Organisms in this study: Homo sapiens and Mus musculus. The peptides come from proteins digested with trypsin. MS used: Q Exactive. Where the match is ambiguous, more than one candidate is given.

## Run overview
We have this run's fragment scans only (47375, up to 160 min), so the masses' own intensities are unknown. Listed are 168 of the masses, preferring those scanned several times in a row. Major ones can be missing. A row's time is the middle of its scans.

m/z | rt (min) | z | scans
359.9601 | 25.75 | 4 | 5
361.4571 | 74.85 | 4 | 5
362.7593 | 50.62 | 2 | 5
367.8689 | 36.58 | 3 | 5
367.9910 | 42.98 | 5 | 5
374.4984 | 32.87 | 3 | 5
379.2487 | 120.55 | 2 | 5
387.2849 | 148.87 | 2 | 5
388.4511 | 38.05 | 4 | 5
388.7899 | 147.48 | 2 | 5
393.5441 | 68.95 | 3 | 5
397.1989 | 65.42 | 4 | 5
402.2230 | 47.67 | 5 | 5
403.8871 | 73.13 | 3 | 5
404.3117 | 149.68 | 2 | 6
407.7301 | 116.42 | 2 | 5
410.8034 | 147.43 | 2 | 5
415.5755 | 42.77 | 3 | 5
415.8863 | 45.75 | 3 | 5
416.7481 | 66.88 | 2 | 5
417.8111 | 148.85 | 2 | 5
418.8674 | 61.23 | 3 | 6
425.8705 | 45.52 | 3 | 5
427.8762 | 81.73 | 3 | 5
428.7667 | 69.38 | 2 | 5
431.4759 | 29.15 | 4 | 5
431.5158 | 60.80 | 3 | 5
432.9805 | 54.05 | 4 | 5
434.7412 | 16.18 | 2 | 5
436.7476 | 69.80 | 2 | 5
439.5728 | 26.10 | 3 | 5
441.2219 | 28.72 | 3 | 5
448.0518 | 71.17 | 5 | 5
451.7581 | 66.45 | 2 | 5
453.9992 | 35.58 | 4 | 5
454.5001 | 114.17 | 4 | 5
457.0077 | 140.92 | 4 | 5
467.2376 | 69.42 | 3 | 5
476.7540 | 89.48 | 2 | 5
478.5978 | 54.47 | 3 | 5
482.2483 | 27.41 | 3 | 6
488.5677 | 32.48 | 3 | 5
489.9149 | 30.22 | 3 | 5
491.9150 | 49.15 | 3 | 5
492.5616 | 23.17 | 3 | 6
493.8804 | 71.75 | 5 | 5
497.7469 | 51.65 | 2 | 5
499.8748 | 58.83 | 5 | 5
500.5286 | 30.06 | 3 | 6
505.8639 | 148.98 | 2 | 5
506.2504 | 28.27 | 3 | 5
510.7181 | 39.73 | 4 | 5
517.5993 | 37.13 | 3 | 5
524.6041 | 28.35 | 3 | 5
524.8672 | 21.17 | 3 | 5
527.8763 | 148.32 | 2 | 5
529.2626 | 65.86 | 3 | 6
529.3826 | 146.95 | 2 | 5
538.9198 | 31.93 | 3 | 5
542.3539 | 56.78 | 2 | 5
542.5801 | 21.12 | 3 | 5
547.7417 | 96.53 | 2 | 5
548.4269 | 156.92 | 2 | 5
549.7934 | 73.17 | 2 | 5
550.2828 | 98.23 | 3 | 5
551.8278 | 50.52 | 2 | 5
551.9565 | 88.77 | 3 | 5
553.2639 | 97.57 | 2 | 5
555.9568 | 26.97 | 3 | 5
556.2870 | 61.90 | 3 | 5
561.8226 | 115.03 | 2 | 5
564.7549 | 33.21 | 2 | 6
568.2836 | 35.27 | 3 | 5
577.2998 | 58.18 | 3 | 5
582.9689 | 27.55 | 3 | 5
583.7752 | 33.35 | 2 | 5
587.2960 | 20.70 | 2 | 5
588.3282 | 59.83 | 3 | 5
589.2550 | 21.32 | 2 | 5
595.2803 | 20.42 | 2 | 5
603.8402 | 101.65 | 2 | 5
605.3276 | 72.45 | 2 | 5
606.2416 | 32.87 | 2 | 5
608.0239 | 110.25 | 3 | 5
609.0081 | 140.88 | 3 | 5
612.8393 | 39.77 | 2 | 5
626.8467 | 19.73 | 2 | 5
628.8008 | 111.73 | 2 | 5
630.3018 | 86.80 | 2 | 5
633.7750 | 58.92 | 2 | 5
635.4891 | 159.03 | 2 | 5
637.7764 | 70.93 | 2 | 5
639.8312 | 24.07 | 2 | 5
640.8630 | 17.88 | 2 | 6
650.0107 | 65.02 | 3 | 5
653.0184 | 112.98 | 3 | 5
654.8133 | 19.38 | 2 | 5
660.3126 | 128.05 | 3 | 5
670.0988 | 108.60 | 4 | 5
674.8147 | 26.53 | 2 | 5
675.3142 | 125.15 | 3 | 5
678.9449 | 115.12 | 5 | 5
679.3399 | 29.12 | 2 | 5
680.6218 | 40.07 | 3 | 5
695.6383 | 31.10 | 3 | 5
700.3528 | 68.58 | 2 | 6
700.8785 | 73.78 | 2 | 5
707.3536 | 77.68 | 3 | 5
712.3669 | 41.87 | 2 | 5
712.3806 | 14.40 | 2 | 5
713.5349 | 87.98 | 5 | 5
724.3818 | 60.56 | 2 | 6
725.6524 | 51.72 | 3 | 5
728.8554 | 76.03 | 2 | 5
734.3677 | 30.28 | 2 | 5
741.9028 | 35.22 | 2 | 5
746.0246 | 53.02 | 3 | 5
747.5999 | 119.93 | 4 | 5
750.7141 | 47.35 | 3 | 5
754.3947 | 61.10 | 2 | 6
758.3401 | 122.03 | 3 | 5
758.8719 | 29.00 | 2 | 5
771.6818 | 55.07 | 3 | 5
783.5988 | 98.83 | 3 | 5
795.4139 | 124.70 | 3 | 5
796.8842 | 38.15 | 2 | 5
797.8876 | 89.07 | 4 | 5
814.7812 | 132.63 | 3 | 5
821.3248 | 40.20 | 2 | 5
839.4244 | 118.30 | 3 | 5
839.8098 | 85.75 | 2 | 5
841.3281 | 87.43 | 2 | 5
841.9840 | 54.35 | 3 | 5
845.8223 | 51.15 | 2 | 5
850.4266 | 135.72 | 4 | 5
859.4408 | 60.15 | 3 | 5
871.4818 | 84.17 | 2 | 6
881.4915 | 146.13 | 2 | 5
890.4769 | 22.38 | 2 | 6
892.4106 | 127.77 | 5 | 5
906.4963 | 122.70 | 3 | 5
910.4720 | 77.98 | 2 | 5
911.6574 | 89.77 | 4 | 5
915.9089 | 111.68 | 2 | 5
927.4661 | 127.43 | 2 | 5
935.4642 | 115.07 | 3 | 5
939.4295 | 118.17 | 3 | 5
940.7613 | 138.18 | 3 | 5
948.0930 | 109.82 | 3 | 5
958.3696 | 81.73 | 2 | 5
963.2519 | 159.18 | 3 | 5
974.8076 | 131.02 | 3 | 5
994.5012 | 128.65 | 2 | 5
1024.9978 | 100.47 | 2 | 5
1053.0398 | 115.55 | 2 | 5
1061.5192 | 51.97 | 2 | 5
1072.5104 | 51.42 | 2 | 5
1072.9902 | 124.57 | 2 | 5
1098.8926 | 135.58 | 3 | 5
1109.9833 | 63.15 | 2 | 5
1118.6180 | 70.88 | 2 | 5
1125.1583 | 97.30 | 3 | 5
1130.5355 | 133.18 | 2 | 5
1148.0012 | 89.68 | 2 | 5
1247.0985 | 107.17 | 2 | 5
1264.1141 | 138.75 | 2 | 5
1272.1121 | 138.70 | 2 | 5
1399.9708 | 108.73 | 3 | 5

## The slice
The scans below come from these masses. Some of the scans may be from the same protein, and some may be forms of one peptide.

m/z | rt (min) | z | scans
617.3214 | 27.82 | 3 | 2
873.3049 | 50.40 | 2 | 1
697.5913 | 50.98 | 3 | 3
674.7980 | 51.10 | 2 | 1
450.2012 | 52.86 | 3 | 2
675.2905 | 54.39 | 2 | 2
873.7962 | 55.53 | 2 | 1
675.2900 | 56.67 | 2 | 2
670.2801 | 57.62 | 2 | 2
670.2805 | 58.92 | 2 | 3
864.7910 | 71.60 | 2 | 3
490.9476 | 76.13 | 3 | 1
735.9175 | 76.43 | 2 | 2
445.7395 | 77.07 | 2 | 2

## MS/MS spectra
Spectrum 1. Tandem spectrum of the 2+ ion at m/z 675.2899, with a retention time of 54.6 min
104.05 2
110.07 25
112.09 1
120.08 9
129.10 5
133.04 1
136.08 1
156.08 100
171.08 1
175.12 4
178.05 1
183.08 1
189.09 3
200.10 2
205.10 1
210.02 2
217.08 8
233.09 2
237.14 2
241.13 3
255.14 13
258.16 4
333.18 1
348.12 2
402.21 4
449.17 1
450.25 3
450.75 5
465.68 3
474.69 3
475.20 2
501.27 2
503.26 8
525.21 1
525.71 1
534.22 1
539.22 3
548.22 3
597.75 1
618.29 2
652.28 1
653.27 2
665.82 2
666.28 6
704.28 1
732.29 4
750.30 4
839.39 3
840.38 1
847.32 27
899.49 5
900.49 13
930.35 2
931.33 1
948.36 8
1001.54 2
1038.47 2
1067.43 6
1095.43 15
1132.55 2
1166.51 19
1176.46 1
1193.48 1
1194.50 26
Peaks accounted for:
- imm(H), 110.07
- imm(R-NH3), 112.09
- imm(F), 120.08
- imm(C(cam)), 133.04
- y1, 156.08
- internal N[Deamidated]T-CO, 189.09
- internal N[Deamidated]T, 217.08
- y2-H2O, 237.14
- b2-NH3, 241.13
- y2, 255.14
- b2, 258.16
- y3, 402.21
- b8-H2O++, 465.68
- b8++, 474.69
- b4, 475.20
- y4, 503.26
- b9-H2O++, 539.22
- b9++, 548.22
- b10++, 597.75
- y5, 618.29
- prec-H2O++, 666.28
- b6, 732.29
- b7, 847.32
- b8-H2O, 930.35
- b8-NH3, 931.33
- b8, 948.36
- a9, 1067.43
- b9, 1095.43
- a10, 1166.51
- b10, 1194.50
First choice: TRC[Carbamidomethyl]GPC[Carbamidomethyl]N[Deamidated]TFVH (prob. 0.99)

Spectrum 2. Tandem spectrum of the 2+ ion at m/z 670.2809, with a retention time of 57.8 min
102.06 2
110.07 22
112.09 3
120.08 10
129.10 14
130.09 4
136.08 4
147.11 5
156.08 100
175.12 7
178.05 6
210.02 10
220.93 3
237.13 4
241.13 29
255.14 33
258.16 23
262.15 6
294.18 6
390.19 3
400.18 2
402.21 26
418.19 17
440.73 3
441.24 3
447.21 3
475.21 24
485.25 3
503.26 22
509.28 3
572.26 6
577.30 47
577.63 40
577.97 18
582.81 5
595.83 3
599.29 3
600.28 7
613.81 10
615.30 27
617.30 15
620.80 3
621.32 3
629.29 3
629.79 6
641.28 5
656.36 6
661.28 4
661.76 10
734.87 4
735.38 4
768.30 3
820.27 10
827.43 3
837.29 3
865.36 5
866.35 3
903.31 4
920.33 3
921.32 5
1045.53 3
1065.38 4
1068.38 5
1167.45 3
Relative to scan 1, this peptide measures about 10.02 Da lighter. Shared peaks include that scan's b2, b4, y1, y2, y3 and y4. Shifted by that mass: scan 1's b7 to 837.29.
Peaks accounted for:
- imm(H), 110.07
- imm(R-NH3), 112.09
- imm(F), 120.08
- y1, 156.08
- y2-H2O, 237.13
- b2-NH3, 241.13
- y2, 255.14
- b2, 258.16
- a3, 390.19
- b3-H2O, 400.18
- y3, 402.21
- b3, 418.19
- a4, 447.21
- b4, 475.21
- y4-H2O, 485.25
- y4, 503.26
- b5, 572.26
- y5-H2O, 599.29
- y5-NH3, 600.28
- y5, 617.30
- prec-H2O++, 661.28
- y6, 768.30
- b7-NH3, 820.27
- b7, 837.29
- b8-H2O, 920.33
- b8-NH3, 921.32
- y9-NH3, 1065.38
- b9-NH3, 1068.38
- b10-NH3, 1167.45
First choice: TRC[Carbamidomethyl]GPC[Trioxidation]NTFVH (prob. 0.90)

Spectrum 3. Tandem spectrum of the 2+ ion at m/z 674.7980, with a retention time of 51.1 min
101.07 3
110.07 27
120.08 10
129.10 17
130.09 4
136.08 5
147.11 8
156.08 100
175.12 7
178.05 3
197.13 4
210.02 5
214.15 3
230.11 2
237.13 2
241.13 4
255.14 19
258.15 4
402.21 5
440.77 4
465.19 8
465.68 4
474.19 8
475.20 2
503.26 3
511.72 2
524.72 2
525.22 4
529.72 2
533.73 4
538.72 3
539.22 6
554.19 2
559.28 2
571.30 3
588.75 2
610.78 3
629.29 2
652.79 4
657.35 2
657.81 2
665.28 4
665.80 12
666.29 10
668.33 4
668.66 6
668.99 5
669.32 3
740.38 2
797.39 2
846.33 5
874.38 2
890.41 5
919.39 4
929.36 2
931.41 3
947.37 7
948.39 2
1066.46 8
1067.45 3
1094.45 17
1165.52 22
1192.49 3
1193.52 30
Against scan 1, the neutral mass is about 0.98 Da lighter. Shared peaks include that scan's b2, b4, y1, y2, y3 and y4. Shifted by that mass, divided by the ion's charge: scan 1's b7 to 846.33, b8 to 947.37, b8++ to 474.19, b9 to 1094.45, b10 to 1193.52.
Peaks accounted for:
- imm(H), 110.07
- imm(F), 120.08
- y1, 156.08
- y2-H2O, 237.13
- b2-NH3, 241.13
- y2, 255.14
- b2, 258.15
- y3, 402.21
- b8-H2O++, 465.19
- b8-NH3++, 465.68
- b8++, 474.19
- b4, 475.20
- y4, 503.26
- b9-H2O++, 538.72
- b9-NH3++, 539.22
- b10-NH3++, 588.75
- prec-H2O++, 665.80
- prec-NH3++, 666.29
- b7, 846.33
- y7, 874.38
- a8, 919.39
- b8-H2O, 929.36
- y8, 931.41
- b8, 947.37
- b9, 1094.45
- a10, 1165.52
- b10, 1193.52
First choice: TRC[Carbamidomethyl]GPC[Carbamidomethyl]NTFVH (prob. 0.99)

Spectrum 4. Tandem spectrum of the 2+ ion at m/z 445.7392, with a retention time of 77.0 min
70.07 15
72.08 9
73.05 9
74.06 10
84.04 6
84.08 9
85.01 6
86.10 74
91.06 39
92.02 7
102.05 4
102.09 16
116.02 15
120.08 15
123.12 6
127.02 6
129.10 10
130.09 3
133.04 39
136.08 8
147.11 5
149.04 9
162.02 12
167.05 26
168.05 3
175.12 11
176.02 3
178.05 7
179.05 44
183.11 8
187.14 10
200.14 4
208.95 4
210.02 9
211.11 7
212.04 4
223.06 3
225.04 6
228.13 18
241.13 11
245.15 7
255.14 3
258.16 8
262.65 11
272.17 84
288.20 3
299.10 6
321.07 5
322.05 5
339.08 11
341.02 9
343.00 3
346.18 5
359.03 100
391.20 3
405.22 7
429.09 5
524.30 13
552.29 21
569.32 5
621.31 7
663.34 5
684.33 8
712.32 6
Peaks accounted for:
- imm(P), 70.07
- imm(L/I), 86.10
- imm(Y), 136.08
- y1, 175.12
- a2, 200.14
- b2-NH3, 211.11
- b2, 228.13
- y2-NH3, 255.14
- y2, 272.17
- b3, 391.20
- y5, 663.34
First choice: LNYLDPR (prob. 0.90)
Protein: DNA topoisomerase 1 (TOP1, P11387, Homo sapiens) (or a close relative)

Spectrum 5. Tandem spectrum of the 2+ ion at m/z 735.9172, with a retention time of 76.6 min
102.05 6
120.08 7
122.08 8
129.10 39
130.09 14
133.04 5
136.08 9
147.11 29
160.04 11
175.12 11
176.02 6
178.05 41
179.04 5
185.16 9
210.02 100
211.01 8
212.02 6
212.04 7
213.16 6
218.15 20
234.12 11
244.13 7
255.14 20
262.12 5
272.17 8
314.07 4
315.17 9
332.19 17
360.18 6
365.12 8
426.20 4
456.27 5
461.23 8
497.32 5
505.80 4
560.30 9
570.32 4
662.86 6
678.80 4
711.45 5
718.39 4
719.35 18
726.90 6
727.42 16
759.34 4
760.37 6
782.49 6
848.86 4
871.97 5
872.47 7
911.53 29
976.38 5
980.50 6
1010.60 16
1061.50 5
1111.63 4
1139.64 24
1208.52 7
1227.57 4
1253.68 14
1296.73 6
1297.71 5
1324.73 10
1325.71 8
Peaks accounted for:
- imm(E), 102.05
- y1-H2O, 129.10
- y1-NH3, 130.09
- y1, 147.11
- a2, 185.16
- b2, 213.16
- y2, 218.15
- y3-NH3, 315.17
- y3, 332.19
- b8++, 456.27
- y4, 461.23
- b4, 497.32
- b9++, 505.80
- y5, 560.30
- b10++, 570.32
- b12++, 662.86
- b6, 711.45
- b8, 911.53
- b9, 1010.60
- b10, 1139.64
- b11, 1253.68
- a12, 1296.73
- b12, 1324.73
First choice: VIQRLTAEVENAK (prob. 0.99)

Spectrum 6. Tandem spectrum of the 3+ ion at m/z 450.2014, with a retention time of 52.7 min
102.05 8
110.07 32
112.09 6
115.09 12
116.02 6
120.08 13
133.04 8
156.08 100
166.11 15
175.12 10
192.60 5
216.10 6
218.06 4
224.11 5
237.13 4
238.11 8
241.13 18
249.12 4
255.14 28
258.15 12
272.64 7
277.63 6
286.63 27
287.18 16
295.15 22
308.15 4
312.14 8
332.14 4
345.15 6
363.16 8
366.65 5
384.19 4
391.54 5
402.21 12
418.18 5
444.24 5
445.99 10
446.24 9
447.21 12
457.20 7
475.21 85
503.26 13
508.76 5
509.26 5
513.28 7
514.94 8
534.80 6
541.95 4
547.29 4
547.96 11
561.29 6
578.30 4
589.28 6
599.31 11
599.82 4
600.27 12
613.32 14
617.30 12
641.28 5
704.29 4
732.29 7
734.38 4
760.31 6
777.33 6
The same neutral mass as scan 3, in a different charge state, but 2 min later. The peaks in common include scan 3's b2, b4, y1, y2, y3 and y4.
Peaks accounted for:
- imm(H), 110.07
- imm(R-NH3), 112.09
- imm(F), 120.08
- imm(C(cam)), 133.04
- y1, 156.08
- internal NT, 216.10
- internal C[Carbamidomethyl]G, 218.06
- y2-H2O, 237.13
- b4++, 238.11
- b2-NH3, 241.13
- internal TF, 249.12
- y2, 255.14
- b2, 258.15
- b5-H2O++, 277.63
- b5++, 286.63
- internal NTF-H2O, 345.15
- internal NTF, 363.16
- b6++, 366.65
- y3, 402.21
- b3, 418.18
- a4, 447.21
- b4-H2O, 457.20
- b4, 475.21
- y4, 503.26
- y5-NH3, 600.27
- y5, 617.30
- a6, 704.29
- b6, 732.29
- y6-NH3, 760.31
- y6, 777.33
First choice: TRC[Carbamidomethyl]GPC[Carbamidomethyl]NTFVH (prob. 0.99)

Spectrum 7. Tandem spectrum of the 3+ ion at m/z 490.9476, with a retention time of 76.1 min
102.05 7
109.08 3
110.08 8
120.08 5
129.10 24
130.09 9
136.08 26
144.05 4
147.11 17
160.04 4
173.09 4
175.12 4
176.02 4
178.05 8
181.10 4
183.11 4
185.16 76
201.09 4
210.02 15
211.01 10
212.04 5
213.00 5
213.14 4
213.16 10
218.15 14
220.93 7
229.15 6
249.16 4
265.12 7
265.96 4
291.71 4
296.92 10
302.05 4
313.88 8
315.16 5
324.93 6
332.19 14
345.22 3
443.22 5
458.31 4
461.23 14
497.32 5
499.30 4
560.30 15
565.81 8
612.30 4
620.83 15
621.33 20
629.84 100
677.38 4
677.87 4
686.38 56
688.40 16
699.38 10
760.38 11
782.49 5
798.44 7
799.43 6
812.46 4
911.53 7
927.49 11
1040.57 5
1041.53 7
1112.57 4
Same neutral mass as scan 5, at another charge and at about the same time. Shared peaks include that scan's b2, b4, b8, y1, y2, y3, y4 and y5.
Peaks accounted for:
- imm(E), 102.05
- y1-H2O, 129.10
- y1-NH3, 130.09
- y1, 147.11
- internal TA, 173.09
- a2, 185.16
- internal AE, 201.09
- b2, 213.16
- y2, 218.15
- b4++, 249.16
- y3-NH3, 315.16
- y3, 332.19
- y4-H2O, 443.22
- y4, 461.23
- b4, 497.32
- internal QRLT, 499.30
- y5, 560.30
- y10++, 565.81
- y11-H2O++, 620.83
- y11-NH3++, 621.33
- y11++, 629.84
- y12-H2O++, 677.38
- y12-NH3++, 677.87
- y12++, 686.38
- y7, 760.38
- b7, 782.49
- b8, 911.53
First choice: VIQRLTAEVENAK (prob. 0.99)

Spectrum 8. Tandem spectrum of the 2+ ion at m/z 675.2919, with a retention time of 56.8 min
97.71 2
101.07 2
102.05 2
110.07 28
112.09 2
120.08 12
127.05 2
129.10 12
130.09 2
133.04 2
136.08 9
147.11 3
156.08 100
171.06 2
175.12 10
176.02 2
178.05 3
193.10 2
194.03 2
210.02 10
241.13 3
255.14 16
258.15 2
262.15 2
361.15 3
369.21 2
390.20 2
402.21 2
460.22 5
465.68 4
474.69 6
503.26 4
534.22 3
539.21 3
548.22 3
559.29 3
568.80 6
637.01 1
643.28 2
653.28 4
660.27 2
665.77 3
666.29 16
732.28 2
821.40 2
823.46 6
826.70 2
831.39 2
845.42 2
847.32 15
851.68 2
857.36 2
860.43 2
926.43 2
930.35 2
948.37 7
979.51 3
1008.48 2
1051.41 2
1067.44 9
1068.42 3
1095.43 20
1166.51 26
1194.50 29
The same precursor as scan 1, but 2 min later. The peaks in common include that scan's b8++, b9, b9++, b10, y1, y2, y3 and y4.
Peaks accounted for:
- imm(H), 110.07
- imm(R-NH3), 112.09
- imm(F), 120.08
- imm(C(cam)), 133.04
- y1, 156.08
- b2-NH3, 241.13
- y2, 255.14
- b2, 258.15
- y3, 402.21
- b8-H2O++, 465.68
- b8++, 474.69
- y4, 503.26
- b9-H2O++, 539.21
- b9++, 548.22
- prec-H2O++, 666.29
- b6, 732.28
- b7, 847.32
- y7-H2O, 857.36
- b8-H2O, 930.35
- b8, 948.37
- a9, 1067.44
- b9, 1095.43
- a10, 1166.51
- b10, 1194.50
First choice: TRC[Carbamidomethyl]GPC[Carbamidomethyl]N[Deamidated]TFVH (prob. 0.99)

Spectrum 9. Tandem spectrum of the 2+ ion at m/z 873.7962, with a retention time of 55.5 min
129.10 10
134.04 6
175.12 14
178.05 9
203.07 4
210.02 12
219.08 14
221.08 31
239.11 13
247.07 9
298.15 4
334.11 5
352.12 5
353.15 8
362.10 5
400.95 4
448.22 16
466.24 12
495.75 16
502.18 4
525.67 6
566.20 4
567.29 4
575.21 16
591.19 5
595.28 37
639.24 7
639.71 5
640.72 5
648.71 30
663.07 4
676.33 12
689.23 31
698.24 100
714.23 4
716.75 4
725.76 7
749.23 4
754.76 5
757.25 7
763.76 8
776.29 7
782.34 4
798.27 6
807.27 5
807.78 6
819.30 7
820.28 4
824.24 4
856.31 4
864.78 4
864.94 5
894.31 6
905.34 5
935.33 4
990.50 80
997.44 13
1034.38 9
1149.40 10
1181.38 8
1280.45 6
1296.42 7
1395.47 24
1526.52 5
Peaks accounted for:
- y1, 134.04
- y2-H2O, 203.07
- internal MS, 219.08
- y2, 221.08
- internal DM, 247.07
- y3-H2O, 334.11
- y3, 352.12
- internal DMD, 362.10
- b5, 502.18
- b10-H2O++, 566.20
- b10++, 575.21
- b6, 639.24
- b11++, 640.72
- b12-H2O++, 689.23
- b12++, 698.24
- b13-H2O++, 754.76
- b13++, 763.76
- b7, 776.29
- b14-H2O++, 798.27
- y7-H2O, 824.24
- prec-H2O++, 864.78
- b8, 905.34
- b9, 1034.38
- b10, 1149.40
- b11, 1280.45
- b12, 1395.47
- b13, 1526.52
First choice: VN[Deamidated]GDDHHEEDMDMSD (prob. 0.90)
Protein: Serine/arginine-rich splicing factor 11 (SRSF11, Q05519, Homo sapiens)

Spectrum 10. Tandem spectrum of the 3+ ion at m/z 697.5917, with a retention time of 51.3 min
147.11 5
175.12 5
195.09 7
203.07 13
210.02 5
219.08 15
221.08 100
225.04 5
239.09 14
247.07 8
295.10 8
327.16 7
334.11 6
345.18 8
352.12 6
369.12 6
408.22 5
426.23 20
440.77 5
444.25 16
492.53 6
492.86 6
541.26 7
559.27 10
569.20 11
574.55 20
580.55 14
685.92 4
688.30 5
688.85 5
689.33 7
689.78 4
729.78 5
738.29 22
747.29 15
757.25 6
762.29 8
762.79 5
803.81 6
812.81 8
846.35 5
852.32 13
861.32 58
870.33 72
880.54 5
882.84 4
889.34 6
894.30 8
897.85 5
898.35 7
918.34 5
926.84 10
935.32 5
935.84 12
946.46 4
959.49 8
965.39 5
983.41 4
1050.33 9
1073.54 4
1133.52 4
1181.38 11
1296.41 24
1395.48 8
Relative to scan 9, the neutral mass is about 344.18 Da heavier. The peaks in common include scan 9's y2 and y3. Moved by the same mass, divided by the ion's charge: scan 9's b5 to 846.35 (b8 here), b6 to 983.41 (b9 here), b10++ to 747.29 (b13++ here), b11++ to 812.81 (b14++ here), b12++ to 870.33 (b15++ here).
Peaks accounted for:
- y2-H2O, 203.07
- internal MS, 219.08
- y2, 221.08
- internal DM, 247.07
- b3-H2O, 327.16
- y3-H2O, 334.11
- b3, 345.18
- y3, 352.12
- b4-H2O, 426.23
- b4, 444.25
- b5-H2O, 541.26
- b5, 559.27
- b12++, 689.78
- b13-H2O++, 738.29
- b13++, 747.29
- b14-H2O++, 803.81
- b14++, 812.81
- b8, 846.35
- b15-H2O++, 861.32
- b15++, 870.33
- b16-H2O++, 926.84
- b16++, 935.84
- b9-H2O, 965.39
- b9, 983.41
First choice: ESKVN[Deamidated]GDDHHEEDMDMSD (prob. 0.99)
Protein: Serine/arginine-rich splicing factor 11 (SRSF11, Q05519, Homo sapiens)

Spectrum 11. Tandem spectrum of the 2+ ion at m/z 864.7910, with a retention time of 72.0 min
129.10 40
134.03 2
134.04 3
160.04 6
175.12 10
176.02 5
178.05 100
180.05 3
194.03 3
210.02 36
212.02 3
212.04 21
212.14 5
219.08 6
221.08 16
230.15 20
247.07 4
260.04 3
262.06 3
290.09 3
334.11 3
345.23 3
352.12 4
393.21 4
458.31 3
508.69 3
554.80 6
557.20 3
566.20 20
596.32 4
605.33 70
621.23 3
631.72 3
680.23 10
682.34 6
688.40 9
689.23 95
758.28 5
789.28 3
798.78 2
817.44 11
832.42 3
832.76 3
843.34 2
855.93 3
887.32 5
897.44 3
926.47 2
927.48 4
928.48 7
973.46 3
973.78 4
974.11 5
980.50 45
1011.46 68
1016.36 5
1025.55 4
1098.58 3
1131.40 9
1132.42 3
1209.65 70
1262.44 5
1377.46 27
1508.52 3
Compared with scan 9, the neutral mass is about 18.01 Da lighter. Shared peaks include scan 9's y1, y2 and y3. Shifted by that mass: that scan's b6 to 621.23, b7 to 758.28, b8 to 887.32, b9 to 1016.36, b10 to 1131.40.
Peaks accounted for:
- y1, 134.04
- y2, 221.08
- y3-H2O, 334.11
- y3, 352.12
- b9++, 508.69
- b10-H2O++, 557.20
- b10++, 566.20
- b6, 621.23
- b11++, 631.72
- b12-H2O++, 680.23
- b12++, 689.23
- b7, 758.28
- b8, 887.32
- b9, 1016.36
- b10, 1131.40
- b11, 1262.44
- b12, 1377.46
- b13, 1508.52
First choice: VN[Ammonia-loss]GDDHHEEDMDMSD (prob. 0.70)
Protein: Serine/arginine-rich splicing factor 11 (SRSF11, Q05519, Homo sapiens), if the peptide is right

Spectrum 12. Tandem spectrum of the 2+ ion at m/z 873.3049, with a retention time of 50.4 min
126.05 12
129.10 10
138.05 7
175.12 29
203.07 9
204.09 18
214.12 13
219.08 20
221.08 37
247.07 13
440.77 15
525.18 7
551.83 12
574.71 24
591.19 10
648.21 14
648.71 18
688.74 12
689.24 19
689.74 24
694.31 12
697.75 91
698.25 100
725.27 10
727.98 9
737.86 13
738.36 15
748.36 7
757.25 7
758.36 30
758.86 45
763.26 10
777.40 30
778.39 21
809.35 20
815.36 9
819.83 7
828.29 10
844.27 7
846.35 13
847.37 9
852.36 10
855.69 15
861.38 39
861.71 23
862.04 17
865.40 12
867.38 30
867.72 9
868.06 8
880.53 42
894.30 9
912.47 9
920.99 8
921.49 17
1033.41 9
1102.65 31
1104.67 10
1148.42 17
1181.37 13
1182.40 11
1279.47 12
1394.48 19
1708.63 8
Relative to scan 9, this peptide measures about 0.98 Da lighter. Shared peaks include scan 9's y2. Shifted by that mass, divided by the ion's charge: that scan's b9 to 1033.41, b10 to 1148.42, b10++ to 574.71, b11 to 1279.47, b12 to 1394.48.
Peaks accounted for:
- y2-H2O, 203.07
- b2, 214.12
- y2, 221.08
- b10++, 574.71
- b12-H2O++, 688.74
- b12-NH3++, 689.24
- b12-NH3++ iso1, 689.74
- b12++, 697.75
- b12++ iso1, 698.25
- b13++, 763.26
- b9, 1033.41
- b10, 1148.42
- b11, 1279.47
- b12, 1394.48
First choice: VNGDDHHEEDMDMSD (prob. 0.90)
Protein: Serine/arginine-rich splicing factor 11 (SRSF11, Q05519, Homo sapiens)

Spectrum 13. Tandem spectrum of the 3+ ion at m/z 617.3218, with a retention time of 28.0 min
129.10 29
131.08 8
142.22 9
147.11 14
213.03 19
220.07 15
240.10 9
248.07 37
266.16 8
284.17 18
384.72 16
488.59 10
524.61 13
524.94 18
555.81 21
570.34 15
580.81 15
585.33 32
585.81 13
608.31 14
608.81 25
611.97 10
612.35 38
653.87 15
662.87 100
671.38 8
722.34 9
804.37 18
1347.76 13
Peaks accounted for: none
First choice: none found

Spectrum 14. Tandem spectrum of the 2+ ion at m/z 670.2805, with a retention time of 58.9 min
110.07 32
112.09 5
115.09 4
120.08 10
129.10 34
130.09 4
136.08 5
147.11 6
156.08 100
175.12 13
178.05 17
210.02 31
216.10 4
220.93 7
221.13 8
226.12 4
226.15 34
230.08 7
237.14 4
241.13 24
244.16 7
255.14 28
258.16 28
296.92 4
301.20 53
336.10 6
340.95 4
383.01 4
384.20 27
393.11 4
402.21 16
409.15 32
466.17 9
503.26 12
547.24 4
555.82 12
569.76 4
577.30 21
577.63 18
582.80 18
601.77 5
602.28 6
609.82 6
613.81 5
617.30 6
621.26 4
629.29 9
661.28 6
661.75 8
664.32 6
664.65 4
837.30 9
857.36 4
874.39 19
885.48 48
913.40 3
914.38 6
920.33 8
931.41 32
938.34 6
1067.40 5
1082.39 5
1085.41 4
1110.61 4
The same precursor as scan 2. A modification may sit on another residue here, which would move the fragments between the two sites. The peaks in common include scan 2's b2, b7, y1, y2, y3, y4 and y5.
Peaks accounted for:
- imm(H), 110.07
- imm(R-NH3), 112.09
- imm(F), 120.08
- y1, 156.08
- internal NT, 216.10
- y2-H2O, 237.14
- b2-NH3, 241.13
- y2, 255.14
- b2, 258.16
- y3, 402.21
- b3, 409.15
- b4, 466.17
- y4, 503.26
- y5, 617.30
- prec-H2O++, 661.28
- b7, 837.30
- y7-NH3, 857.36
- y7, 874.39
- y8-H2O, 913.40
- y8-NH3, 914.38
- b8-H2O, 920.33
- y8, 931.41
- b8, 938.34
- b9-H2O, 1067.40
- y9, 1082.39
- b9, 1085.41
First choice: TRC[Trioxidation]GPC[Carbamidomethyl]NTFVH (prob. 0.90)

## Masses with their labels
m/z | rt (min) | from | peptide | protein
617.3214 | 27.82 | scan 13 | unlabelled | -
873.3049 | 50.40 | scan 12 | VNGDDHHEEDMDMSD | SRSF11
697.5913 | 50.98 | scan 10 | ESKVN[Deamidated]GDDHHEEDMDMSD | SRSF11
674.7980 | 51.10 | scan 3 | TRC[Carbamidomethyl]GPC[Carbamidomethyl]NTFVH | -
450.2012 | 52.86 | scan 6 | TRC[Carbamidomethyl]GPC[Carbamidomethyl]NTFVH | -
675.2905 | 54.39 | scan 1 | TRC[Carbamidomethyl]GPC[Carbamidomethyl]N[Deamidated]TFVH | -
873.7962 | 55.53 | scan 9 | VN[Deamidated]GDDHHEEDMDMSD | SRSF11
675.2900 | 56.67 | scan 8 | TRC[Carbamidomethyl]GPC[Carbamidomethyl]N[Deamidated]TFVH | -
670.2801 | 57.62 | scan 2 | TRC[Carbamidomethyl]GPC[Trioxidation]NTFVH | -
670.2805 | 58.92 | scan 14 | TRC[Trioxidation]GPC[Carbamidomethyl]NTFVH | -
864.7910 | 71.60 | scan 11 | VN[Ammonia-loss]GDDHHEEDMDMSD (uncertain) | SRSF11, if the peptide is right
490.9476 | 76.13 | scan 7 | VIQRLTAEVENAK | -
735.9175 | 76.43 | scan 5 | VIQRLTAEVENAK | -
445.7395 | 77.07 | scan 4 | LNYLDPR | TOP1 (or a close relative)

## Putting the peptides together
- Scans 9, 10 and 12: 2 peptides of Serine/arginine-rich splicing factor 11 (SRSF11, Q05519, Homo sapiens). These scans cover residues 467-484 of its 484 residues. Scan 11 may belong here too.